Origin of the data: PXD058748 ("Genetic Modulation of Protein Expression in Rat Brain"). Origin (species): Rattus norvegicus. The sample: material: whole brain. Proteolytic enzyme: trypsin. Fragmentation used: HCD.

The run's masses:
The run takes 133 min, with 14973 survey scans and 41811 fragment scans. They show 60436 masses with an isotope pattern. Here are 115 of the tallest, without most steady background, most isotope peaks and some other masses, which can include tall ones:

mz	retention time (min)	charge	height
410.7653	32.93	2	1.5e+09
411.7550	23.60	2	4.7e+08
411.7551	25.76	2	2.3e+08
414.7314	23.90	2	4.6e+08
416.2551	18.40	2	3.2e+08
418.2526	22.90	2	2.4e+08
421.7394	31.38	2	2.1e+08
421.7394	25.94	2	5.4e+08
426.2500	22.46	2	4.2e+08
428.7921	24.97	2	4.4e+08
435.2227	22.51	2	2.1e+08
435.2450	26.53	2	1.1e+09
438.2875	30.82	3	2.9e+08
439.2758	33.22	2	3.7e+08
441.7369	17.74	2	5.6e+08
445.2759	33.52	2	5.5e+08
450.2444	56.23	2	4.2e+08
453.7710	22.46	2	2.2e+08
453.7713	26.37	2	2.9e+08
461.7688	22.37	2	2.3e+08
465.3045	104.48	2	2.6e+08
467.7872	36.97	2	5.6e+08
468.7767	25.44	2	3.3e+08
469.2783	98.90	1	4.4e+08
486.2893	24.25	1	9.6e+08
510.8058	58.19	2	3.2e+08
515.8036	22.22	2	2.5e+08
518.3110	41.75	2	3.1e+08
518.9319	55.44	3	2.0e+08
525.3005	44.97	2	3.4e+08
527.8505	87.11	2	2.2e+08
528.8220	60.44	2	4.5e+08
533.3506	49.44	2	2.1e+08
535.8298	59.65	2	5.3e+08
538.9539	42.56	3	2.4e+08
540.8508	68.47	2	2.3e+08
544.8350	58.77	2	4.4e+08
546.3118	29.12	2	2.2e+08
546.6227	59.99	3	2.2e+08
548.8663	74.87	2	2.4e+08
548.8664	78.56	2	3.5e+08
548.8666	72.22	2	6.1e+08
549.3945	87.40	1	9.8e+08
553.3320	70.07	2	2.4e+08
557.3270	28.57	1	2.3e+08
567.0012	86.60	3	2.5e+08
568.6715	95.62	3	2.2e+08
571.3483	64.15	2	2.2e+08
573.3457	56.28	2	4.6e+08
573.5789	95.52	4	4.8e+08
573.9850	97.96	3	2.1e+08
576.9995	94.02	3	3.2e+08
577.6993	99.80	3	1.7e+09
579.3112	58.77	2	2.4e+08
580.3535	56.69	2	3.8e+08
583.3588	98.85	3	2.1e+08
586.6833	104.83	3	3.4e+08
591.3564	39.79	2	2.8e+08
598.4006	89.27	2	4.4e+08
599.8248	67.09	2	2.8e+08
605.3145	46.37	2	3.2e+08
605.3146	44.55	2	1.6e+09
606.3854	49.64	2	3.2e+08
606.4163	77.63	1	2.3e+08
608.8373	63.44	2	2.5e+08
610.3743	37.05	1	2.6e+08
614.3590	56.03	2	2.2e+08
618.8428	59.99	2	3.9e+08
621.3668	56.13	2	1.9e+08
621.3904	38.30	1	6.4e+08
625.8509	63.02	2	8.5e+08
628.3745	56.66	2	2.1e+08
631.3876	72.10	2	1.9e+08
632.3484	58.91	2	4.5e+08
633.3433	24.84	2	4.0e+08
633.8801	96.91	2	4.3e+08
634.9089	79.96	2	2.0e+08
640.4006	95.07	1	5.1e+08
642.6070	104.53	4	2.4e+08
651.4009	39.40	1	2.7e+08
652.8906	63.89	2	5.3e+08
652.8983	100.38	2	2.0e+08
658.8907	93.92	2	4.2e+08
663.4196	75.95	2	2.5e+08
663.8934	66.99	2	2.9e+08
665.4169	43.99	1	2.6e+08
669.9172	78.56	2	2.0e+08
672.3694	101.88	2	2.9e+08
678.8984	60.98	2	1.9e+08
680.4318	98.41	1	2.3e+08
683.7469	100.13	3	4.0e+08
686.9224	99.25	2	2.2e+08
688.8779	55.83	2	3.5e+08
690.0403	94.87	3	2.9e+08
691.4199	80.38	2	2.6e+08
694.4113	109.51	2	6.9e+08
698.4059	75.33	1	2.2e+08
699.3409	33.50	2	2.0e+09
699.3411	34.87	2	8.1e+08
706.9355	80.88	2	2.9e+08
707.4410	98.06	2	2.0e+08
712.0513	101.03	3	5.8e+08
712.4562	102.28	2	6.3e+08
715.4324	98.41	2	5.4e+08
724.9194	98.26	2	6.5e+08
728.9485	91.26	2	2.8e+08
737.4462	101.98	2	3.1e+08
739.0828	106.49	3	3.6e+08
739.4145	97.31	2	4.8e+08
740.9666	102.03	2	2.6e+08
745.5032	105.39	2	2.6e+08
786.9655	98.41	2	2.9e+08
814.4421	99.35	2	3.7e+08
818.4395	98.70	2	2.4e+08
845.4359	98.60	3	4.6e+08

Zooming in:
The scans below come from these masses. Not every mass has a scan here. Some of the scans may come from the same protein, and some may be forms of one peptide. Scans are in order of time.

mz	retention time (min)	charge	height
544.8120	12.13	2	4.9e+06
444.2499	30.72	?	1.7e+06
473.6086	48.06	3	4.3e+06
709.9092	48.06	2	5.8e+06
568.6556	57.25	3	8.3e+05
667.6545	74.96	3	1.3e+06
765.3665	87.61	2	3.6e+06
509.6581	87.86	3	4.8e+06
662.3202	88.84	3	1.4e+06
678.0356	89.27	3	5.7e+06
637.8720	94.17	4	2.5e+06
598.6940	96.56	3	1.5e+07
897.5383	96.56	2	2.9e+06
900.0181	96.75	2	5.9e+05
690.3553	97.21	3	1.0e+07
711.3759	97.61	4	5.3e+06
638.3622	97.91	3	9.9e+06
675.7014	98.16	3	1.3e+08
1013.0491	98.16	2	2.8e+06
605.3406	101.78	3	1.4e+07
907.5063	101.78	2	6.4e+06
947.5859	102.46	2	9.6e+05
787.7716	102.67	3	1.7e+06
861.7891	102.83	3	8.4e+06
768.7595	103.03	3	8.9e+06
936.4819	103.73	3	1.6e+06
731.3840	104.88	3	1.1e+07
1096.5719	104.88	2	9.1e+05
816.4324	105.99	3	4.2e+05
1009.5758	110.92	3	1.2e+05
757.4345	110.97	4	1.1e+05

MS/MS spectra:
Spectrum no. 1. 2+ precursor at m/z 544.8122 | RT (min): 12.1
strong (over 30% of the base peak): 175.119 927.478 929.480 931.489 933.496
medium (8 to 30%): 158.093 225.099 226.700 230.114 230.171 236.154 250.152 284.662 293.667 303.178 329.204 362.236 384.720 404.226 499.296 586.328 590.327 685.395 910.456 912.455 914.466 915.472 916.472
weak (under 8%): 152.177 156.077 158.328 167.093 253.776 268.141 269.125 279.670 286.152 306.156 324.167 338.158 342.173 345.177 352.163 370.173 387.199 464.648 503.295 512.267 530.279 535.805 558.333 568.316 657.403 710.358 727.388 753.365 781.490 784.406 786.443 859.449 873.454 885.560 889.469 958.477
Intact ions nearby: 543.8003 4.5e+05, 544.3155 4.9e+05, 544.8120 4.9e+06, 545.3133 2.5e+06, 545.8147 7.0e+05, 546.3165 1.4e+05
Possible peptides:
#1 [TMTpro]-GHSVTQR, 99%
Assigned peaks: 175.12 is y1; 303.18 is y2; 404.23 is y3; 503.30 is y4; 590.33 is y5; 727.39 is y6; 362.24 is b1; 499.30 is b2; 586.33 is b3; 685.40 is b4; 786.44 is b5; 158.09 is y1-NH3; 286.15 is y2-NH3; 387.20 is y3-NH3; 710.36 is y6-NH3; 568.32 is b3-H2O; 384.72 is b5-H2O++; 558.33 is a3; 657.40 is a4; 535.81 is precursor-H2O++; 306.16 is int HSV-H2O; 324.17 is int HSV

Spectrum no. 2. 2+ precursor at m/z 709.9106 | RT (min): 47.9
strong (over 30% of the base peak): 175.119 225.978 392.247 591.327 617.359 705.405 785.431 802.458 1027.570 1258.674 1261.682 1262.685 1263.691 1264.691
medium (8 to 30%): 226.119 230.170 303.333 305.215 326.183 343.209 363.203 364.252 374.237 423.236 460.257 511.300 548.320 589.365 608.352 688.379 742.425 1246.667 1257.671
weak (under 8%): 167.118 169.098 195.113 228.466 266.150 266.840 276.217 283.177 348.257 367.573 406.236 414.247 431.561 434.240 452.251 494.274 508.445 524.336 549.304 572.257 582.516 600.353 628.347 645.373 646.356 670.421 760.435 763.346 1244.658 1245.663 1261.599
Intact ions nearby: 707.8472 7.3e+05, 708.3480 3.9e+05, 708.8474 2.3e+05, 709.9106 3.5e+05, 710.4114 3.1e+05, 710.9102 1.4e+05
Possible peptides:
#1 [TMTpro]-SPQPPPPAPAR, 99%
Assigned peaks: 175.12 is y1; 343.21 is y3; 414.25 is y4; 511.30 is y5; 608.35 is y6; 705.41 is y7; 802.46 is y8; 1027.57 is y10; 392.25 is b1; 617.36 is b3; 326.18 is y3-NH3; 494.27 is y5-NH3; 591.33 is y6-NH3; 688.38 is y7-NH3; 785.43 is y8-NH3; 364.25 is a1; 589.37 is a3; 167.12 is int PP-CO; 169.10 is int PA; 195.11 is int PP; 226.12 is int PQ; 266.15 is int PPA; 363.20 is int PPPA; 434.24 is int PPAPA; 460.26 is int PPPPA; 305.22 is tag ion

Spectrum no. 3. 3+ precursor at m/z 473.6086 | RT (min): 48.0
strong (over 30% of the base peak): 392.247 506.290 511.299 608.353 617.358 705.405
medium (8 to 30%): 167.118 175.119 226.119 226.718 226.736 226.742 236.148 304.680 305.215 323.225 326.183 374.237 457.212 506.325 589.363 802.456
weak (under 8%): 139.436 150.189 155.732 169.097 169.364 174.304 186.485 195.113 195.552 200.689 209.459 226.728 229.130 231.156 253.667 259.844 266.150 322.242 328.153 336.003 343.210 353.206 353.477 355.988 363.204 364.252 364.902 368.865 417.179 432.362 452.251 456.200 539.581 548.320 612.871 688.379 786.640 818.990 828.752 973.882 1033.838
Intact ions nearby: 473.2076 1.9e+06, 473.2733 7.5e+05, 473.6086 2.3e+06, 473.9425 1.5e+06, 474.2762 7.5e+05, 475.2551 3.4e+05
Same neutral mass as scan 2, at another charge and at about the same time. Shared peaks include scan 2's b1, b3, y1, y3, y5, y6, y7 and y8.
Possible peptides:
#1 [TMTpro]-SPQPPPPAPAR, 99%
Assigned peaks: 175.12 is y1; 343.21 is y3; 511.30 is y5; 608.35 is y6; 304.68 is y6++; 705.41 is y7; 353.21 is y7++; 802.46 is y8; 392.25 is b1; 617.36 is b3; 229.13 is y2-NH3; 326.18 is y3-NH3; 688.38 is y7-NH3; 364.25 is a1; 589.36 is a3; 167.12 is int PP-CO; 169.10 is int PA; 195.11 is int PP; 226.12 is int PQ; 266.15 is int PPA; 363.20 is int PPPA; 305.22 is tag ion

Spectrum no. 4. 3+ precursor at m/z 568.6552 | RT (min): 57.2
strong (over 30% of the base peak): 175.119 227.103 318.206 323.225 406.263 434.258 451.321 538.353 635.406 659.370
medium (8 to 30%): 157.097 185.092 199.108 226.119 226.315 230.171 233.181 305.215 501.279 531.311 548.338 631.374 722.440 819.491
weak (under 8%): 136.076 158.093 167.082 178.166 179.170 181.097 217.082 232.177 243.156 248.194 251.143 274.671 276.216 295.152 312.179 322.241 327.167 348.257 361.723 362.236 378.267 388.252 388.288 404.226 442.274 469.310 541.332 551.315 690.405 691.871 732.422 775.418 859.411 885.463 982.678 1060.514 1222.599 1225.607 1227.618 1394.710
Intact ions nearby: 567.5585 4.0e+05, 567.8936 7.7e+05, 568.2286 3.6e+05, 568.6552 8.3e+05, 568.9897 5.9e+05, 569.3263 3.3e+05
Possible peptides:
#1 [TMTpro]-EPQPEPSPSK[TMTpro], 99%
Assigned peaks: 451.32 is y1; 538.35 is y2; 635.41 is y3; 318.21 is y3++; 722.44 is y4; 361.72 is y4++; 819.49 is y5; 434.26 is b1; 531.31 is b2; 659.37 is b3; 885.46 is b5; 406.26 is a1; 631.37 is a3; 157.10 is int PS-CO; 167.08 is int PS-H2O; 185.09 is int PS; 199.11 is int PE-CO; 226.12 is int PQ; 227.10 is int PE; 305.22 is tag ion

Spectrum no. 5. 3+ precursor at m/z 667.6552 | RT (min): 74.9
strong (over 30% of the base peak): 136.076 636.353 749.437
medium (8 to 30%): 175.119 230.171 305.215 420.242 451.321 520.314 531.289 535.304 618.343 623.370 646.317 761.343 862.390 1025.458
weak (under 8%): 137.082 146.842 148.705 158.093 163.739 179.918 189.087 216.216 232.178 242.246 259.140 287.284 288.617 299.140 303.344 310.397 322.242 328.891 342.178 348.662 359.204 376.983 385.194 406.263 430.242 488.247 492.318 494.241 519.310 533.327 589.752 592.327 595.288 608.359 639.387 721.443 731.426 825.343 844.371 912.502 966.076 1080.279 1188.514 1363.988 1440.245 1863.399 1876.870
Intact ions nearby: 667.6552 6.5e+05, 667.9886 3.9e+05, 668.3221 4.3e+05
Possible peptides:
#1 [TMTpro]-TETLYYTDDTAM[Oxidation]TR, 99%
Assigned peaks: 175.12 is y1; 494.24 is y4; 595.29 is y5; 825.34 is y7; 406.26 is b1; 535.30 is b2; 636.35 is b3; 749.44 is b4; 912.50 is b5; 158.09 is y1-NH3; 259.14 is y2-NH3; 359.20 is y3-CH4SO; 430.24 is y4-CH4SO; 531.29 is y5-CH4SO; 646.32 is y6-CH4SO; 761.34 is y7-CH4SO; 862.39 is y8-CH4SO; 1025.46 is y9-CH4SO; 1188.51 is y10-CH4SO; 618.34 is b3-H2O; 731.43 is b4-H2O; 608.36 is a3; 721.44 is a4; 136.08 is imm(Y); 305.22 is tag ion

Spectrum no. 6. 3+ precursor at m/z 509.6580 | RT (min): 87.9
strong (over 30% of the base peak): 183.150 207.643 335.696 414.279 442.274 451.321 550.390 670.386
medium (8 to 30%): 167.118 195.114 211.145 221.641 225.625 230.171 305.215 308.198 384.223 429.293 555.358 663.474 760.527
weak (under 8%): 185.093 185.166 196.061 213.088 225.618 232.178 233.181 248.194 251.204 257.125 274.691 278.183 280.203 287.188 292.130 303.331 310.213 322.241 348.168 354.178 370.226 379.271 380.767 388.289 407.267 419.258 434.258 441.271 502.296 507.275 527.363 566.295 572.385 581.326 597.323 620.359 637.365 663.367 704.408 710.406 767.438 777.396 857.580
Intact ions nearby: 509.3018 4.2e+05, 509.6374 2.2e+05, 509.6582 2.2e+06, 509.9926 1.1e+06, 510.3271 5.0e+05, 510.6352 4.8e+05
Possible peptides:
#1 [TMTpro]-HIDPPLVK[TMTpro], 99%
Assigned peaks: 451.32 is y1; 550.39 is y2; 663.47 is y3; 760.53 is y4; 380.77 is y4++; 857.58 is y5; 429.29 is y5++; 442.27 is b1; 221.64 is b1++; 555.36 is b2; 278.18 is b2++; 670.39 is b3; 335.70 is b3++; 767.44 is b4; 384.22 is b4++; 414.28 is a1; 527.36 is a2; 167.12 is int PP-CO; 183.15 is int PL-CO; 185.09 is int DP-CO; 195.11 is int PP; 211.15 is int PL; 213.09 is int DP; 308.20 is int PPL; 310.21 is int PLV; 407.27 is int PPLV; 305.22 is tag ion

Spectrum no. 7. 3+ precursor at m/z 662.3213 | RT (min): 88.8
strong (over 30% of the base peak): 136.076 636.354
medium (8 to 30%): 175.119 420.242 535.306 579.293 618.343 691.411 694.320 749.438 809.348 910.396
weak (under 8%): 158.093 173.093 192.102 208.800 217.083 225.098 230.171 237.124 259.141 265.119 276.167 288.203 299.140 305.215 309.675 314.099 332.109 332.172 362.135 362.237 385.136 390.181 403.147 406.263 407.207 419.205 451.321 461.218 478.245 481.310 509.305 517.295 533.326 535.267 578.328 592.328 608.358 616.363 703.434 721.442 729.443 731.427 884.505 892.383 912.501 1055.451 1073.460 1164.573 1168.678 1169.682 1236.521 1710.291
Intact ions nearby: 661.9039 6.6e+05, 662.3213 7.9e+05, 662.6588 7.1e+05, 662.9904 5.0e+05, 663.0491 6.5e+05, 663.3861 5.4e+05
Compared with scan 5, this peptide measures about 16.00 Da lighter. Recurring here: that scan's b1, b2, b3, b4, b5 and y1. Moved by the same mass: that scan's y4 to 478.25, y5 to 579.29, y7 to 809.35.
Possible peptides:
#1 [TMTpro]-TETLYYTDDTAMTR, 99%
Assigned peaks: 175.12 is y1; 276.17 is y2; 407.21 is y3; 478.25 is y4; 579.29 is y5; 694.32 is y6; 809.35 is y7; 910.40 is y8; 1073.46 is y9; 1236.52 is y10; 406.26 is b1; 535.31 is b2; 636.35 is b3; 749.44 is b4; 912.50 is b5; 158.09 is y1-NH3; 259.14 is y2-NH3; 390.18 is y3-NH3; 461.22 is y4-NH3; 892.38 is y8-H2O; 1055.45 is y9-H2O; 517.30 is b2-H2O; 618.34 is b3-H2O; 731.43 is b4-H2O; 608.36 is a3; 721.44 is a4; 884.51 is a5; 173.09 is int TA; 217.08 is int TD; 237.12 is int YT-CO; 265.12 is int YT; 314.10 is int TDD-H2O; 332.11 is int TDD; 403.15 is int DDTA; 136.08 is imm(Y); 305.22 is tag ion

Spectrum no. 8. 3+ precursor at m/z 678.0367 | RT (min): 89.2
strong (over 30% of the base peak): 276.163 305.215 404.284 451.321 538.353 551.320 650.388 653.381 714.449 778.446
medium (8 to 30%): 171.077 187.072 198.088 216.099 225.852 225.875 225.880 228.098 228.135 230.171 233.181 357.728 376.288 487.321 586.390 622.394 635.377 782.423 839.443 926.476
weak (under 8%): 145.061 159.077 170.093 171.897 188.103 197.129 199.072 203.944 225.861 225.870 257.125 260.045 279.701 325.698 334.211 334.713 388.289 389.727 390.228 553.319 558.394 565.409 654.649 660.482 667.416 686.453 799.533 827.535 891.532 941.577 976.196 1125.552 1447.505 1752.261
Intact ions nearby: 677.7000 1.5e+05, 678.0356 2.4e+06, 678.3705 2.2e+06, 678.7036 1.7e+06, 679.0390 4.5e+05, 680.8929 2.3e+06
Possible peptides:
#1 [TMTpro]-VM[Oxidation]VQINTSGEDSK[TMTpro], 99%
Assigned peaks: 451.32 is y1; 538.35 is y2; 653.38 is y3; 782.42 is y4; 839.44 is y5; 926.48 is y6; 404.28 is b1; 551.32 is b2; 650.39 is b3; 778.45 is b4; 891.53 is b5; 487.32 is b2-CH4SO; 586.39 is b3-CH4SO; 714.45 is b4-CH4SO; 827.54 is b5-CH4SO; 941.58 is b6-CH4SO; 376.29 is a1; 622.39 is a3; 145.06 is int SG; 159.08 is int GE-CO; 187.07 is int GE; 188.10 is int NT-CO; 198.09 is int NT-H2O; 216.10 is int NT; 228.14 is int VQ; 305.22 is tag ion

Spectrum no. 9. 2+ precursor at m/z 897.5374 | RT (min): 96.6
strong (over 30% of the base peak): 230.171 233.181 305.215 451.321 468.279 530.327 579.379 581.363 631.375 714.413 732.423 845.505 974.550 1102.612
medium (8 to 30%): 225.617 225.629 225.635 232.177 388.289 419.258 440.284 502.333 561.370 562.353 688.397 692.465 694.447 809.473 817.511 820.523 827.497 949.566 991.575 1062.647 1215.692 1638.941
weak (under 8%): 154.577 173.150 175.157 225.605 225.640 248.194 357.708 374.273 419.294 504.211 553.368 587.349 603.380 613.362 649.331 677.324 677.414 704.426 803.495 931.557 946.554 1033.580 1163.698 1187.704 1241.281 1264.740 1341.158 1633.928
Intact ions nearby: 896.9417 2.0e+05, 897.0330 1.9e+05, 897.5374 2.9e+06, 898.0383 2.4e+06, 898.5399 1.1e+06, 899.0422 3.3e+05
Possible peptides:
#1 [TMTpro]-PQTTLEQLQK[TMTpro], 90%
Assigned peaks: 451.32 is y1; 579.38 is y2; 692.47 is y3; 820.52 is y4; 949.57 is y5; 1062.65 is y6; 1163.70 is y7; 1264.74 is y8; 530.33 is b2; 631.38 is b3; 732.42 is b4; 845.51 is b5; 974.55 is b6; 1102.61 is b7; 1215.69 is b8; 561.37 is y2-H2O; 562.35 is y2-NH3; 803.50 is y4-NH3; 931.56 is y5-H2O; 688.40 is y9-NH3++; 613.36 is b3-H2O; 714.41 is b4-H2O; 827.50 is b5-H2O; 374.27 is a1; 502.33 is a2; 603.38 is a3; 704.43 is a4; 817.51 is a5; 946.55 is a6; 1187.70 is a8; 305.22 is tag ion

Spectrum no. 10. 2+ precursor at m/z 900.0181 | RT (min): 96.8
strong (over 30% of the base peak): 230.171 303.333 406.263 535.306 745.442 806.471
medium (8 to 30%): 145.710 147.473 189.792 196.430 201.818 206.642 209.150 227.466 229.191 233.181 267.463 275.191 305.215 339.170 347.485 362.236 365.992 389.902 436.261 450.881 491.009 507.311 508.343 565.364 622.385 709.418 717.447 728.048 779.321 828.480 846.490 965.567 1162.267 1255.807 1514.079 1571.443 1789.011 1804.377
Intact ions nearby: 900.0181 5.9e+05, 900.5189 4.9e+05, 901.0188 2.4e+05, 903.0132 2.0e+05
Possible peptides:
#1 [TMTpro]-TEPITFPSGGGK[TMTpro], 99%
Assigned peaks: 508.34 is y2; 565.36 is y3; 622.39 is y4; 709.42 is y5; 806.47 is y6; 406.26 is b1; 535.31 is b2; 745.44 is b4; 846.49 is b5; 828.48 is b5-H2O; 507.31 is a2; 717.45 is a4; 305.22 is tag ion

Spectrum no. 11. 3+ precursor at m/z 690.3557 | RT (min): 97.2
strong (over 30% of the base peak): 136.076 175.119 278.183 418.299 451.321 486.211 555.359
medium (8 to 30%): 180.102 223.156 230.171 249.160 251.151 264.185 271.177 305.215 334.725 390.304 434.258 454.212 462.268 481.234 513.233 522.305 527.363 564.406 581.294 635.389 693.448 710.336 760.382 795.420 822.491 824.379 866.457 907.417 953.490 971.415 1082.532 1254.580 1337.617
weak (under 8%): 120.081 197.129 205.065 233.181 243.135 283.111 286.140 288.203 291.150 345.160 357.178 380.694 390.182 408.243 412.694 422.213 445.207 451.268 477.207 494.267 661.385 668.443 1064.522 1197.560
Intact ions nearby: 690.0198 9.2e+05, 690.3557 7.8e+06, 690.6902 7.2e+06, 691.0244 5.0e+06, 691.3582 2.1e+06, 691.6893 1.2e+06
Possible peptides:
#1 [TMTpro]-EM[Oxidation]ENM[Oxidation]YIEELK[TMTpro], 99%
Assigned peaks: 451.32 is y1; 564.41 is y2; 693.45 is y3; 822.49 is y4; 434.26 is b1; 581.29 is b2; 710.34 is b3; 824.38 is b4; 971.42 is b5; 760.38 is b4-CH4SO; 907.42 is b5-CH4SO; 136.08 is imm(Y); 305.22 is tag ion

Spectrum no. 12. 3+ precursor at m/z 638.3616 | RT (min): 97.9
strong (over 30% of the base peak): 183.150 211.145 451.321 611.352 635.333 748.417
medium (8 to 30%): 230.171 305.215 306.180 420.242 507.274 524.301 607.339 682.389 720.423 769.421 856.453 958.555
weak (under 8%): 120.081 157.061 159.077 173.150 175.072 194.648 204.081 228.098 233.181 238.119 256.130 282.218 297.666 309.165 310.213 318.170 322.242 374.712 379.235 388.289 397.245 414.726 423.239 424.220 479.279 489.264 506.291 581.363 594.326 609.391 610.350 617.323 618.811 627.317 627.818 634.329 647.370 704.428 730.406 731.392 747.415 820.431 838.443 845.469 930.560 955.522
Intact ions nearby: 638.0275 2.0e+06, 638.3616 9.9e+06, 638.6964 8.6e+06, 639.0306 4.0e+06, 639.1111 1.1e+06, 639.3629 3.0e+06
Possible peptides:
#1 [TMTpro]-DSQLPLVSSAC[Carbamidomethyl]K[TMTpro], 99%
Assigned peaks: 451.32 is y1; 611.35 is y2; 306.18 is y2++; 682.39 is y3; 769.42 is y4; 856.45 is y5; 955.52 is y6; 747.42 is y11++; 420.24 is b1; 507.27 is b2; 635.33 is b3; 748.42 is b4; 845.47 is b5; 958.56 is b6; 594.33 is y2-NH3; 297.67 is y2-NH3++; 838.44 is y5-H2O; 489.26 is b2-H2O; 617.32 is b3-H2O; 730.41 is b4-H2O; 731.39 is b4-NH3; 479.28 is a2; 607.34 is a3; 720.42 is a4; 930.56 is a6; 157.06 is int SS-H2O; 159.08 is int SA; 175.07 is int SS; 183.15 is int LP-CO; 211.15 is int LP; 310.21 is int PLV; 397.25 is int PLVS; 305.22 is tag ion

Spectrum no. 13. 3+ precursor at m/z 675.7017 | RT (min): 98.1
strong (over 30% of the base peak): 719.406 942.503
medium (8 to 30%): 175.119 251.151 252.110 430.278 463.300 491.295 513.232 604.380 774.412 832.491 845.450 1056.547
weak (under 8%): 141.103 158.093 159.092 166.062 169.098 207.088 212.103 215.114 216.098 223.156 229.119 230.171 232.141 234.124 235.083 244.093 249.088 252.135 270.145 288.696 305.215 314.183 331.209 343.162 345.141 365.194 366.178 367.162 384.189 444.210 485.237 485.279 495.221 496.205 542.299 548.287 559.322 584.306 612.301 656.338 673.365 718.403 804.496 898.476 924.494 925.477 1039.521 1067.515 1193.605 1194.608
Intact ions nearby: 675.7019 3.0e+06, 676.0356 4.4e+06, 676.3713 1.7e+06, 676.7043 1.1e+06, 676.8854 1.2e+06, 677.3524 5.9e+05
Possible peptides:
#1 [TMTpro]-WIDIHNPATNEVVGR, 99%
Assigned peaks: 175.12 is y1; 232.14 is y2; 331.21 is y3; 430.28 is y4; 559.32 is y5; 673.37 is y6; 774.41 is y7; 845.45 is y8; 942.50 is y9; 1056.55 is y10; 1193.61 is y11; 491.30 is b1; 604.38 is b2; 719.41 is b3; 832.49 is b4; 485.28 is b5++; 542.30 is b6++; 158.09 is y1-NH3; 215.11 is y2-NH3; 314.18 is y3-NH3; 656.34 is y6-NH3; 924.49 is y9-H2O; 925.48 is y9-NH3; 1039.52 is y10-NH3; 463.30 is a1; 804.50 is a4; 141.10 is int PA-CO; 169.10 is int PA; 212.10 is int NP; 216.10 is int TN; 223.16 is int IH-CO; 229.12 is int ID; 244.09 is int NE; 251.15 is int IH; 252.11 is int HN; 252.14 is int PAT-H2O; 270.15 is int PAT; 343.16 is int NEV; 345.14 is int TNE; 365.19 is int IHN; 366.18 is int DIH; 384.19 is int NPAT; 444.21 is int TNEV; 513.23 is int PATNE; 612.30 is int PATNEV; 159.09 is imm(W); 305.22 is tag ion; 1194.61 is y11 isotope

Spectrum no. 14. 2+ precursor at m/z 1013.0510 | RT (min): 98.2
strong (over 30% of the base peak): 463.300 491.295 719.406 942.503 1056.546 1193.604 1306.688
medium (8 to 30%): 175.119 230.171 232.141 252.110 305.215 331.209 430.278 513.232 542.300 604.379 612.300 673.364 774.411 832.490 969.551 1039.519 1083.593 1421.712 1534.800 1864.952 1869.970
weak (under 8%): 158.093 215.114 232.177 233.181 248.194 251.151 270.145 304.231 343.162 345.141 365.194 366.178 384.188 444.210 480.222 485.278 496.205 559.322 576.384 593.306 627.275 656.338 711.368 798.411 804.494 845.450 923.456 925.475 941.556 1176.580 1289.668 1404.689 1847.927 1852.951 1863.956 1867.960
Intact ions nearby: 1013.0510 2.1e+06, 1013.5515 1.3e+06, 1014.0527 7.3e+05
The same neutral mass as scan 13, in a different charge state and at about the same time. The peaks in common include scan 13's y4, y5, y6, y7, y8, y9, y10 and y11.
Possible peptides:
#1 [TMTpro]-WIDIHNPATNEVVGR, 99%
Assigned peaks: 175.12 is y1; 232.14 is y2; 331.21 is y3; 430.28 is y4; 559.32 is y5; 673.36 is y6; 774.41 is y7; 845.45 is y8; 942.50 is y9; 1056.55 is y10; 1193.60 is y11; 1306.69 is y12; 1421.71 is y13; 711.37 is y13++; 1534.80 is y14; 491.30 is b1; 604.38 is b2; 719.41 is b3; 832.49 is b4; 969.55 is b5; 1083.59 is b6; 798.41 is b11++; 158.09 is y1-NH3; 215.11 is y2-NH3; 542.30 is y5-NH3; 656.34 is y6-NH3; 925.48 is y9-NH3; 1039.52 is y10-NH3; 1176.58 is y11-NH3; 1289.67 is y12-NH3; 1404.69 is y13-NH3; 463.30 is a1; 576.38 is a2; 804.49 is a4; 941.56 is a5; 251.15 is int IH; 252.11 is int HN; 270.15 is int PAT; 343.16 is int NEV; 345.14 is int TNE; 365.19 is int IHN; 366.18 is int DIH; 384.19 is int NPAT; 444.21 is int TNEV; 480.22 is int DIHN; 513.23 is int PATNE; 612.30 is int PATNEV; 305.22 is tag ion

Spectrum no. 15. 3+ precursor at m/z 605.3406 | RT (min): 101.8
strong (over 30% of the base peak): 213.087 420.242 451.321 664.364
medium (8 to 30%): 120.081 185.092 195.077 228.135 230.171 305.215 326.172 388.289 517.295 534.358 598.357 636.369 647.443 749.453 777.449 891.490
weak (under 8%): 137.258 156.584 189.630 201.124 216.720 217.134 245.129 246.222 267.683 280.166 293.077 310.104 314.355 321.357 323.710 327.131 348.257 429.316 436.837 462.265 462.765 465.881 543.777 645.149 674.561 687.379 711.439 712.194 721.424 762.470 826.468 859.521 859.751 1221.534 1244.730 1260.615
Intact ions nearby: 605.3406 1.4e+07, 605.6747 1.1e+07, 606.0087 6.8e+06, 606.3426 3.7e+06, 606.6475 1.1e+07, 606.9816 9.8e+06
Possible peptides:
#1 [TMTpro]-DPFLNPDLM[Oxidation]K[TMTpro], 99%
Assigned peaks: 451.32 is y1; 598.36 is y2; 711.44 is y3; 826.47 is y4; 462.27 is y5++; 420.24 is b1; 517.30 is b2; 664.36 is b3; 777.45 is b4; 891.49 is b5; 534.36 is y2-CH4SO; 647.44 is y3-CH4SO; 762.47 is y4-CH4SO; 859.52 is y5-CH4SO; 636.37 is a3; 749.45 is a4; 185.09 is int PD-CO; 213.09 is int PD; 217.13 is int PF-CO; 228.14 is int LN; 245.13 is int PF; 326.17 is int PDL; 327.13 is int NPD; 120.08 is imm(F); 305.22 is tag ion

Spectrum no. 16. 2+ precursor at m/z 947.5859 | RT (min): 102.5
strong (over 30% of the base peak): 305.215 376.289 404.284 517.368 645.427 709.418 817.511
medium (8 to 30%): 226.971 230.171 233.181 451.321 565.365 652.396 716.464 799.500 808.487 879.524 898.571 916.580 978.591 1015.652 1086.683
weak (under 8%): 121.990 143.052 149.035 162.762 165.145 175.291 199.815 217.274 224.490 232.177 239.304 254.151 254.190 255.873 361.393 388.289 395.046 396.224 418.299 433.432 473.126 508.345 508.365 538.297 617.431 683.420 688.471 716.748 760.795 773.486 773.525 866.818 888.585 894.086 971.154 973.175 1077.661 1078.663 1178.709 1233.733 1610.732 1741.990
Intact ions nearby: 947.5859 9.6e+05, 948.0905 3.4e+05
Possible peptides:
#1 [TMTpro]-VLQATVVAVGSGGK[TMTpro], 99%
Assigned peaks: 451.32 is y1; 508.35 is y2; 565.37 is y3; 652.40 is y4; 709.42 is y5; 808.49 is y6; 879.52 is y7; 978.59 is y8; 1077.66 is y9; 1178.71 is y10; 404.28 is b1; 517.37 is b2; 645.43 is b3; 716.46 is b4; 817.51 is b5; 916.58 is b6; 1015.65 is b7; 1086.68 is b8; 799.50 is b5-H2O; 898.57 is b6-H2O; 376.29 is a1; 617.43 is a3; 688.47 is a4; 888.59 is a6; 305.22 is tag ion; 1078.66 is y9 isotope

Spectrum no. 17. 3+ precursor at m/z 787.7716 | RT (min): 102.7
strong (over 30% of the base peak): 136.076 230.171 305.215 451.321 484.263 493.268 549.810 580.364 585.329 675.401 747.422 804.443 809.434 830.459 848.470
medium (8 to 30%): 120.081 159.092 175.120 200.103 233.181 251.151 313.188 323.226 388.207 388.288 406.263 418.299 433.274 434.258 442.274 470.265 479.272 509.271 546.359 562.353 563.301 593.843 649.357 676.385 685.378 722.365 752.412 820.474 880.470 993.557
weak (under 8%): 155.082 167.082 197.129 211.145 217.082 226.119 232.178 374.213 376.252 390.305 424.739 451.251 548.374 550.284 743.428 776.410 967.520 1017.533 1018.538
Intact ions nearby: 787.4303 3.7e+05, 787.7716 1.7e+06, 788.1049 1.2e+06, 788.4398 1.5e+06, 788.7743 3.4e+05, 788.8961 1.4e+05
Possible peptides:
#1 [TMTpro]-EELATHLAQAIAGGDEK[TMTpro], 99%
Assigned peaks: 451.32 is y1; 580.36 is y2; 752.41 is y4; 809.43 is y5; 880.47 is y6; 993.56 is y7; 434.26 is b1; 563.30 is b2; 676.39 is b3; 747.42 is b4; 848.47 is b5; 493.27 is b6++; 549.81 is b7++; 585.33 is b8++; 649.36 is b9++; 562.35 is y2-H2O; 830.46 is b5-H2O; 967.52 is b6-H2O; 484.26 is b6-H2O++; 406.26 is a1; 820.47 is a5; 200.10 is int AQ; 251.15 is int HL; 313.19 is int LAQ; 305.22 is tag ion

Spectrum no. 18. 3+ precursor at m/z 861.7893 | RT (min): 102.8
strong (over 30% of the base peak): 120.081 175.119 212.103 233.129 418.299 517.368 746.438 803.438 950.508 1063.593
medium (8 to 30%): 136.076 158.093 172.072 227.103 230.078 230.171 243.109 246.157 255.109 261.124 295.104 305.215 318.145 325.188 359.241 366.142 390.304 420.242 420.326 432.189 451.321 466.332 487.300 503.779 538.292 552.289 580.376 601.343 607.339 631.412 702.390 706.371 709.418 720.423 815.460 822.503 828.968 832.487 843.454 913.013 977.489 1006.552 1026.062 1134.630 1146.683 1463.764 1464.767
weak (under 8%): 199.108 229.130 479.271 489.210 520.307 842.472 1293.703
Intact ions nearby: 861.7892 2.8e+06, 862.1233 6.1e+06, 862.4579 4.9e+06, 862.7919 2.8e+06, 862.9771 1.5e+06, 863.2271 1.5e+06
Possible peptides:
#1 [TMTpro]-IVNDNPYGNGTAIFTTNGAIAR, 99%
Assigned peaks: 175.12 is y1; 246.16 is y2; 359.24 is y3; 487.30 is y5; 601.34 is y6; 702.39 is y7; 803.44 is y8; 950.51 is y9; 1063.59 is y10; 1134.63 is y11; 1463.76 is y15; 418.30 is b1; 517.37 is b2; 631.41 is b3; 746.44 is b4; 158.09 is y1-NH3; 229.13 is y2-NH3; 842.47 is b5-H2O; 843.45 is b5-NH3; 390.30 is a1; 172.07 is int GN; 212.10 is int NP; 230.08 is int ND; 233.13 is int PY-CO; 243.11 is int NGA; 261.12 is int PY; 318.15 is int PYG; 432.19 is int NPYG; 489.21 is int PYGNG; 120.08 is imm(F); 136.08 is imm(Y); 305.22 is tag ion; 1464.77 is y15 isotope

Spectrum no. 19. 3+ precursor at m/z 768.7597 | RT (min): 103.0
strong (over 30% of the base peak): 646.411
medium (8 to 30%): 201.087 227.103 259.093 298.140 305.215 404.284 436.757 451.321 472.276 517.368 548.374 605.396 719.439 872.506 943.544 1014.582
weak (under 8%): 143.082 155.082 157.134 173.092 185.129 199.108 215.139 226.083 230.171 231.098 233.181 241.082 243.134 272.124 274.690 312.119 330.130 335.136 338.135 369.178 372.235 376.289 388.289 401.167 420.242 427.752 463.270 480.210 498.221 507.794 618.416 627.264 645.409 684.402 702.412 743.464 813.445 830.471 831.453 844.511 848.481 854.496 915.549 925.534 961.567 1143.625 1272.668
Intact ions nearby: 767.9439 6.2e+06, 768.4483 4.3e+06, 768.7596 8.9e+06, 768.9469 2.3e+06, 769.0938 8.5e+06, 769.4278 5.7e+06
Possible peptides:
#1 [TMTpro]-VLEPEAAEEALENGPK[TMTpro], 99%
Assigned peaks: 451.32 is y1; 548.37 is y2; 274.69 is y2++; 605.40 is y3; 719.44 is y4; 848.48 is y5; 961.57 is y6; 404.28 is b1; 517.37 is b2; 646.41 is b3; 743.46 is b4; 872.51 is b5; 943.54 is b6; 1014.58 is b7; 1143.63 is b8; 1272.67 is b9; 702.41 is y4-NH3; 830.47 is y5-H2O; 831.45 is y5-NH3; 507.79 is y7-H2O++; 854.50 is b5-H2O; 925.53 is b6-H2O; 376.29 is a1; 618.42 is a3; 844.51 is a5; 915.55 is a6; 143.08 is int AA; 155.08 is int GP; 157.13 is int AL-CO; 173.09 is int EA-CO; 185.13 is int AL; 199.11 is int EP-CO; 201.09 is int EA; 215.14 is int LE-CO; 227.10 is int EP; 231.10 is int EE-CO; 241.08 is int EE-H2O; 243.13 is int LE; 259.09 is int EE; 272.12 is int EAA; 298.14 is int PEA; 312.12 is int AEE-H2O; 330.13 is int AEE; 369.18 is int PEAA; 401.17 is int EAAE; 498.22 is int PEAAE; 627.26 is int PEAAEE; 305.22 is tag ion

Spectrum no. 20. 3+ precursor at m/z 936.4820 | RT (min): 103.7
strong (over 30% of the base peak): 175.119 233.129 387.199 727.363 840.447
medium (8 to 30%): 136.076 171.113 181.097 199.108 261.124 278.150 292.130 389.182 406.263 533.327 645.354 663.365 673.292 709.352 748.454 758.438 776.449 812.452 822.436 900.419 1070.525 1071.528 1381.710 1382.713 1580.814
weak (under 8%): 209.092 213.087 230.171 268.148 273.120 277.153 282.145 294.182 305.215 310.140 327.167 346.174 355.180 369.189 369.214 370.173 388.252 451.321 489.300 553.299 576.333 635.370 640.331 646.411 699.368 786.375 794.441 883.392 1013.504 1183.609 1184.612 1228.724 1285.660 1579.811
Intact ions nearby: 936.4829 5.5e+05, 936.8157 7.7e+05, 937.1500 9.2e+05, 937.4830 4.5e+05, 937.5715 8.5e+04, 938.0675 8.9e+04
Possible peptides:
#1 [TMTpro]-TM[Oxidation]SSIPYQPTPTLGLNLGNDPDR, 99%
Assigned peaks: 175.12 is y1; 387.20 is y3; 673.29 is y6; 786.38 is y7; 900.42 is y8; 1013.50 is y9; 1070.53 is y10; 1183.61 is y11; 1381.71 is y13; 1579.81 is y15; 406.26 is b1; 553.30 is b2; 640.33 is b3; 727.36 is b4; 840.45 is b5; 273.12 is y2-NH3; 369.19 is y3-H2O; 370.17 is y3-NH3; 883.39 is y8-NH3; 489.30 is b2-CH4SO; 576.33 is b3-CH4SO; 663.37 is b4-CH4SO; 709.35 is b4-H2O; 776.45 is b5-CH4SO; 822.44 is b5-H2O; 699.37 is a4; 812.45 is a5; 171.11 is int LG; 181.10 is int PT-H2O; 199.11 is int PT; 213.09 is int DP; 233.13 is int PY-CO; 261.12 is int PY; 292.13 is int YQ; 327.17 is int QPT; 369.21 is int PTLG; 389.18 is int PYQ; 136.08 is imm(Y); 305.22 is tag ion; 1071.53 is y10 isotope; 1184.61 is y11 isotope; 1382.71 is y13 isotope; 1580.81 is y15 isotope

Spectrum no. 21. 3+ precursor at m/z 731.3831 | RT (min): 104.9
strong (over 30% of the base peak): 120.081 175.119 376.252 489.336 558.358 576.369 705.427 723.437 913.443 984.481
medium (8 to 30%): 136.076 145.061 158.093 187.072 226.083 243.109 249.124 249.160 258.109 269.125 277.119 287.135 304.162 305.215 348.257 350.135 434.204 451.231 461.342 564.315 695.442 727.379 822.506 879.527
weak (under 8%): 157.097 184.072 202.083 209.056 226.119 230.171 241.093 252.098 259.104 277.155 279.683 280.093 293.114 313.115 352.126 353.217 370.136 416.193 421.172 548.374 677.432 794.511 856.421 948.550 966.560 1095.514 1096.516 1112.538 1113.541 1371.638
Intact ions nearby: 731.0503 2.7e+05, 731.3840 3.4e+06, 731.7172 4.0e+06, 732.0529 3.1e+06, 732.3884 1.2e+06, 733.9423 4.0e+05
Possible peptides:
#1 [TMTpro]-AISFVGSNQAGEYIFER, 99%
Assigned peaks: 175.12 is y1; 304.16 is y2; 451.23 is y3; 226.12 is y3++; 564.32 is y4; 727.38 is y5; 856.42 is y6; 913.44 is y7; 984.48 is y8; 1112.54 is y9; 376.25 is b1; 489.34 is b2; 576.37 is b3; 723.44 is b4; 822.51 is b5; 879.53 is b6; 966.56 is b7; 158.09 is y1-NH3; 287.14 is y2-NH3; 434.20 is y3-NH3; 1095.51 is y9-NH3; 558.36 is b3-H2O; 705.43 is b4-H2O; 948.55 is b7-H2O; 348.26 is a1; 461.34 is a2; 548.37 is a3; 695.44 is a4; 794.51 is a5; 145.06 is int GS; 157.10 is int VG; 184.07 is int SN-H2O; 187.07 is int GE; 202.08 is int SN; 241.09 is int GSN-H2O; 243.11 is int NQ; 249.12 is int FE-CO; 249.16 is int YI-CO; 258.11 is int AGE; 259.10 is int GSN; 277.12 is int FE; 277.16 is int YI; 293.11 is int EY; 350.14 is int GEY; 421.17 is int AGEY; 120.08 is imm(F); 136.08 is imm(Y); 305.22 is tag ion; 1096.52 is y9-NH3 isotope; 1113.54 is y9 isotope

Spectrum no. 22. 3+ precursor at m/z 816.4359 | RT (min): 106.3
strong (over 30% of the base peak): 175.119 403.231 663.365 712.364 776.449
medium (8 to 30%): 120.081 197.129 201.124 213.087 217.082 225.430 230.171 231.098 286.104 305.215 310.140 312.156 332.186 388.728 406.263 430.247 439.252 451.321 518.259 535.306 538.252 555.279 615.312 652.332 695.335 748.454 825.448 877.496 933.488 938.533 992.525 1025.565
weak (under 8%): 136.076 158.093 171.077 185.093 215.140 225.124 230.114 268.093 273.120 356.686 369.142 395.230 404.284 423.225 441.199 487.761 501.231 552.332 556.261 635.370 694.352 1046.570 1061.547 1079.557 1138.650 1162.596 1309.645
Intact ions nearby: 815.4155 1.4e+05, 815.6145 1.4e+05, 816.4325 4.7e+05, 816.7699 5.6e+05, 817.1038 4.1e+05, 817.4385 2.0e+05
Possible peptides:
#1 [TMTpro]-TEQLTDSTEISLLPPDIDR, 99%
Assigned peaks: 175.12 is y1; 403.23 is y3; 518.26 is y4; 615.31 is y5; 712.36 is y6; 356.69 is y6++; 825.45 is y7; 938.53 is y8; 1025.57 is y9; 1138.65 is y10; 406.26 is b1; 535.31 is b2; 663.37 is b3; 776.45 is b4; 877.50 is b5; 992.53 is b6; 1079.56 is b7; 1309.65 is b9; 158.09 is y1-NH3; 273.12 is y2-NH3; 501.23 is y4-NH3; 694.35 is y6-H2O; 695.34 is y6-NH3; 1061.55 is b7-H2O; 1162.60 is b8-H2O; 635.37 is a3; 748.45 is a4; 185.09 is int PD-CO; 197.13 is int LT-H2O; 201.12 is int IS; 213.09 is int PD; 215.14 is int LT; 217.08 is int TD; 231.10 is int TE; 310.14 is int PPD; 423.23 is int LPPD; 441.20 is int PDID; 538.25 is int PPDID; 305.22 is tag ion

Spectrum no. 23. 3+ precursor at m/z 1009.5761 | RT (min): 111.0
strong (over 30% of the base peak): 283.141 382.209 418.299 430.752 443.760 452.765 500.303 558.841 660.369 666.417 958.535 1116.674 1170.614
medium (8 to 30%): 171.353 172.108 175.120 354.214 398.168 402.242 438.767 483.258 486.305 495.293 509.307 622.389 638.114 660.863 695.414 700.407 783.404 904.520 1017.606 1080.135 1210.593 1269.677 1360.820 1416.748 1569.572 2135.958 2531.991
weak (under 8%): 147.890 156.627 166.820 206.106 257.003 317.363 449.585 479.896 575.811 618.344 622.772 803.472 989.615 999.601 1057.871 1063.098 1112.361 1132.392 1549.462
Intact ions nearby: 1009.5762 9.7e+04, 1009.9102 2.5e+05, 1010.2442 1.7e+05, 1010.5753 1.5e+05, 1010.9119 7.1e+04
Possible peptides:
#1 [TMTpro]-LFTHTIVPGQVLFVPDANIPSSTLR, 99%
Assigned peaks: 175.12 is y1; 660.37 is y6; 958.54 is y9; 1170.61 is y11; 1269.68 is y12; 1416.75 is y13; 418.30 is b1; 666.42 is b3; 803.47 is b4; 402.24 is b4++; 904.52 is b5; 452.77 is b5++; 1017.61 is b6; 509.31 is b6++; 1116.67 is b7; 558.84 is b7++; 443.76 is b5-H2O++; 999.60 is b6-H2O; 500.30 is b6-H2O++; 989.62 is a6; 283.14 is int PGQ; 382.21 is int VPGQ; 398.17 is int PDAN; 495.29 is int PGQVL

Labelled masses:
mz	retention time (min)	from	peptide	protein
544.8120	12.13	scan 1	[TMTpro]-GHSVTQR	Ank2
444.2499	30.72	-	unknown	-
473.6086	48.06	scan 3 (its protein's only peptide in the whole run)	[TMTpro]-SPQPPPPAPAR	Vgf (rests on one peptide)
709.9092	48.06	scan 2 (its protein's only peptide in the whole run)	[TMTpro]-SPQPPPPAPAR	Vgf (rests on one peptide)
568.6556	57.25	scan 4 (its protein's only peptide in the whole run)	[TMTpro]-EPQPEPSPSK[TMTpro]	Kcnq2 (or a close relative) (rests on one peptide)
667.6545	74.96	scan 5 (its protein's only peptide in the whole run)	[TMTpro]-TETLYYTDDTAM[Oxidation]TR	Adprs (rests on one peptide)
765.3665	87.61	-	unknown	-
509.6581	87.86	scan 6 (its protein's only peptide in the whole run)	[TMTpro]-HIDPPLVK[TMTpro]	Lpin2 (rests on one peptide)
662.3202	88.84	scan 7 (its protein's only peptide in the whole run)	[TMTpro]-TETLYYTDDTAMTR	Adprs (rests on one peptide)
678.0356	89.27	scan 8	[TMTpro]-VM[Oxidation]VQINTSGEDSK[TMTpro]	Plpbp
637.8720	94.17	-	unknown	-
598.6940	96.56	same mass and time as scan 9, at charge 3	[TMTpro]-PQTTLEQLQK[TMTpro]	-
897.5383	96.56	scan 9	[TMTpro]-PQTTLEQLQK[TMTpro]	-
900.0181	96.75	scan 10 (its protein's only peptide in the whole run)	[TMTpro]-TEPITFPSGGGK[TMTpro]	Strn3 (rests on one peptide)
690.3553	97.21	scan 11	[TMTpro]-EM[Oxidation]ENM[Oxidation]YIEELK[TMTpro]	Cadps
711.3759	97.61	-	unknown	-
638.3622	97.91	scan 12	[TMTpro]-DSQLPLVSSAC[Carbamidomethyl]K[TMTpro]	Ank2
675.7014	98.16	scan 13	[TMTpro]-WIDIHNPATNEVVGR	Aldh6a1
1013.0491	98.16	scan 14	[TMTpro]-WIDIHNPATNEVVGR	Aldh6a1
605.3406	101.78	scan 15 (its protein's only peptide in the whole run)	[TMTpro]-DPFLNPDLM[Oxidation]K[TMTpro]	Gng13 (rests on one peptide)
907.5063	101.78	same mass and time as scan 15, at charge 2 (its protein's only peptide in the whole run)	[TMTpro]-DPFLNPDLM[Oxidation]K[TMTpro]	Gng13 (rests on one peptide)
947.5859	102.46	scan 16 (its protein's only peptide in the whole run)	[TMTpro]-VLQATVVAVGSGGK[TMTpro]	Hspe1 (rests on one peptide)
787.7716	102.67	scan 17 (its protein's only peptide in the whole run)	[TMTpro]-EELATHLAQAIAGGDEK[TMTpro]	Sharpin (rests on one peptide)
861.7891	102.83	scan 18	[TMTpro]-IVNDNPYGNGTAIFTTNGAIAR	Aldh6a1
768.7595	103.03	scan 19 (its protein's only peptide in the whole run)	[TMTpro]-VLEPEAAEEALENGPK[TMTpro]	Acbd3 (rests on one peptide)
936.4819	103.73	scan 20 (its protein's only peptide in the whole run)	[TMTpro]-TM[Oxidation]SSIPYQPTPTLGLNLGNDPDR	Grid2 (rests on one peptide)
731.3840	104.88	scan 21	[TMTpro]-AISFVGSNQAGEYIFER	Aldh6a1
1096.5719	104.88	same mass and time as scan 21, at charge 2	[TMTpro]-AISFVGSNQAGEYIFER	Aldh6a1
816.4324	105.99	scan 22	[TMTpro]-TEQLTDSTEISLLPPDIDR	Gpd2
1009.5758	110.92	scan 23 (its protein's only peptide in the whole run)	[TMTpro]-LFTHTIVPGQVLFVPDANIPSSTLR	Ncoa7 (rests on one peptide)
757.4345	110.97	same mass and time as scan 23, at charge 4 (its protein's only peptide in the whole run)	[TMTpro]-LFTHTIVPGQVLFVPDANIPSSTLR	Ncoa7 (rests on one peptide)

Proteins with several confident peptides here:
- Scans 1 and 12: 2 peptides of Ankyrin 2 (Ank2, A0A0G2KAS9). These scans cover residues 2042-2048 and 2363-2374 of its 4013 residues.
- Scans 13, 14, 18 and 21: 3 peptides of Methylmalonate-semialdehyde/malonate-semialdehyde dehydrogenase [acylating], mitochondrial (Aldh6a1, Q02253). These scans cover residues 56-70, 256-272 and 437-458 of its 535 residues.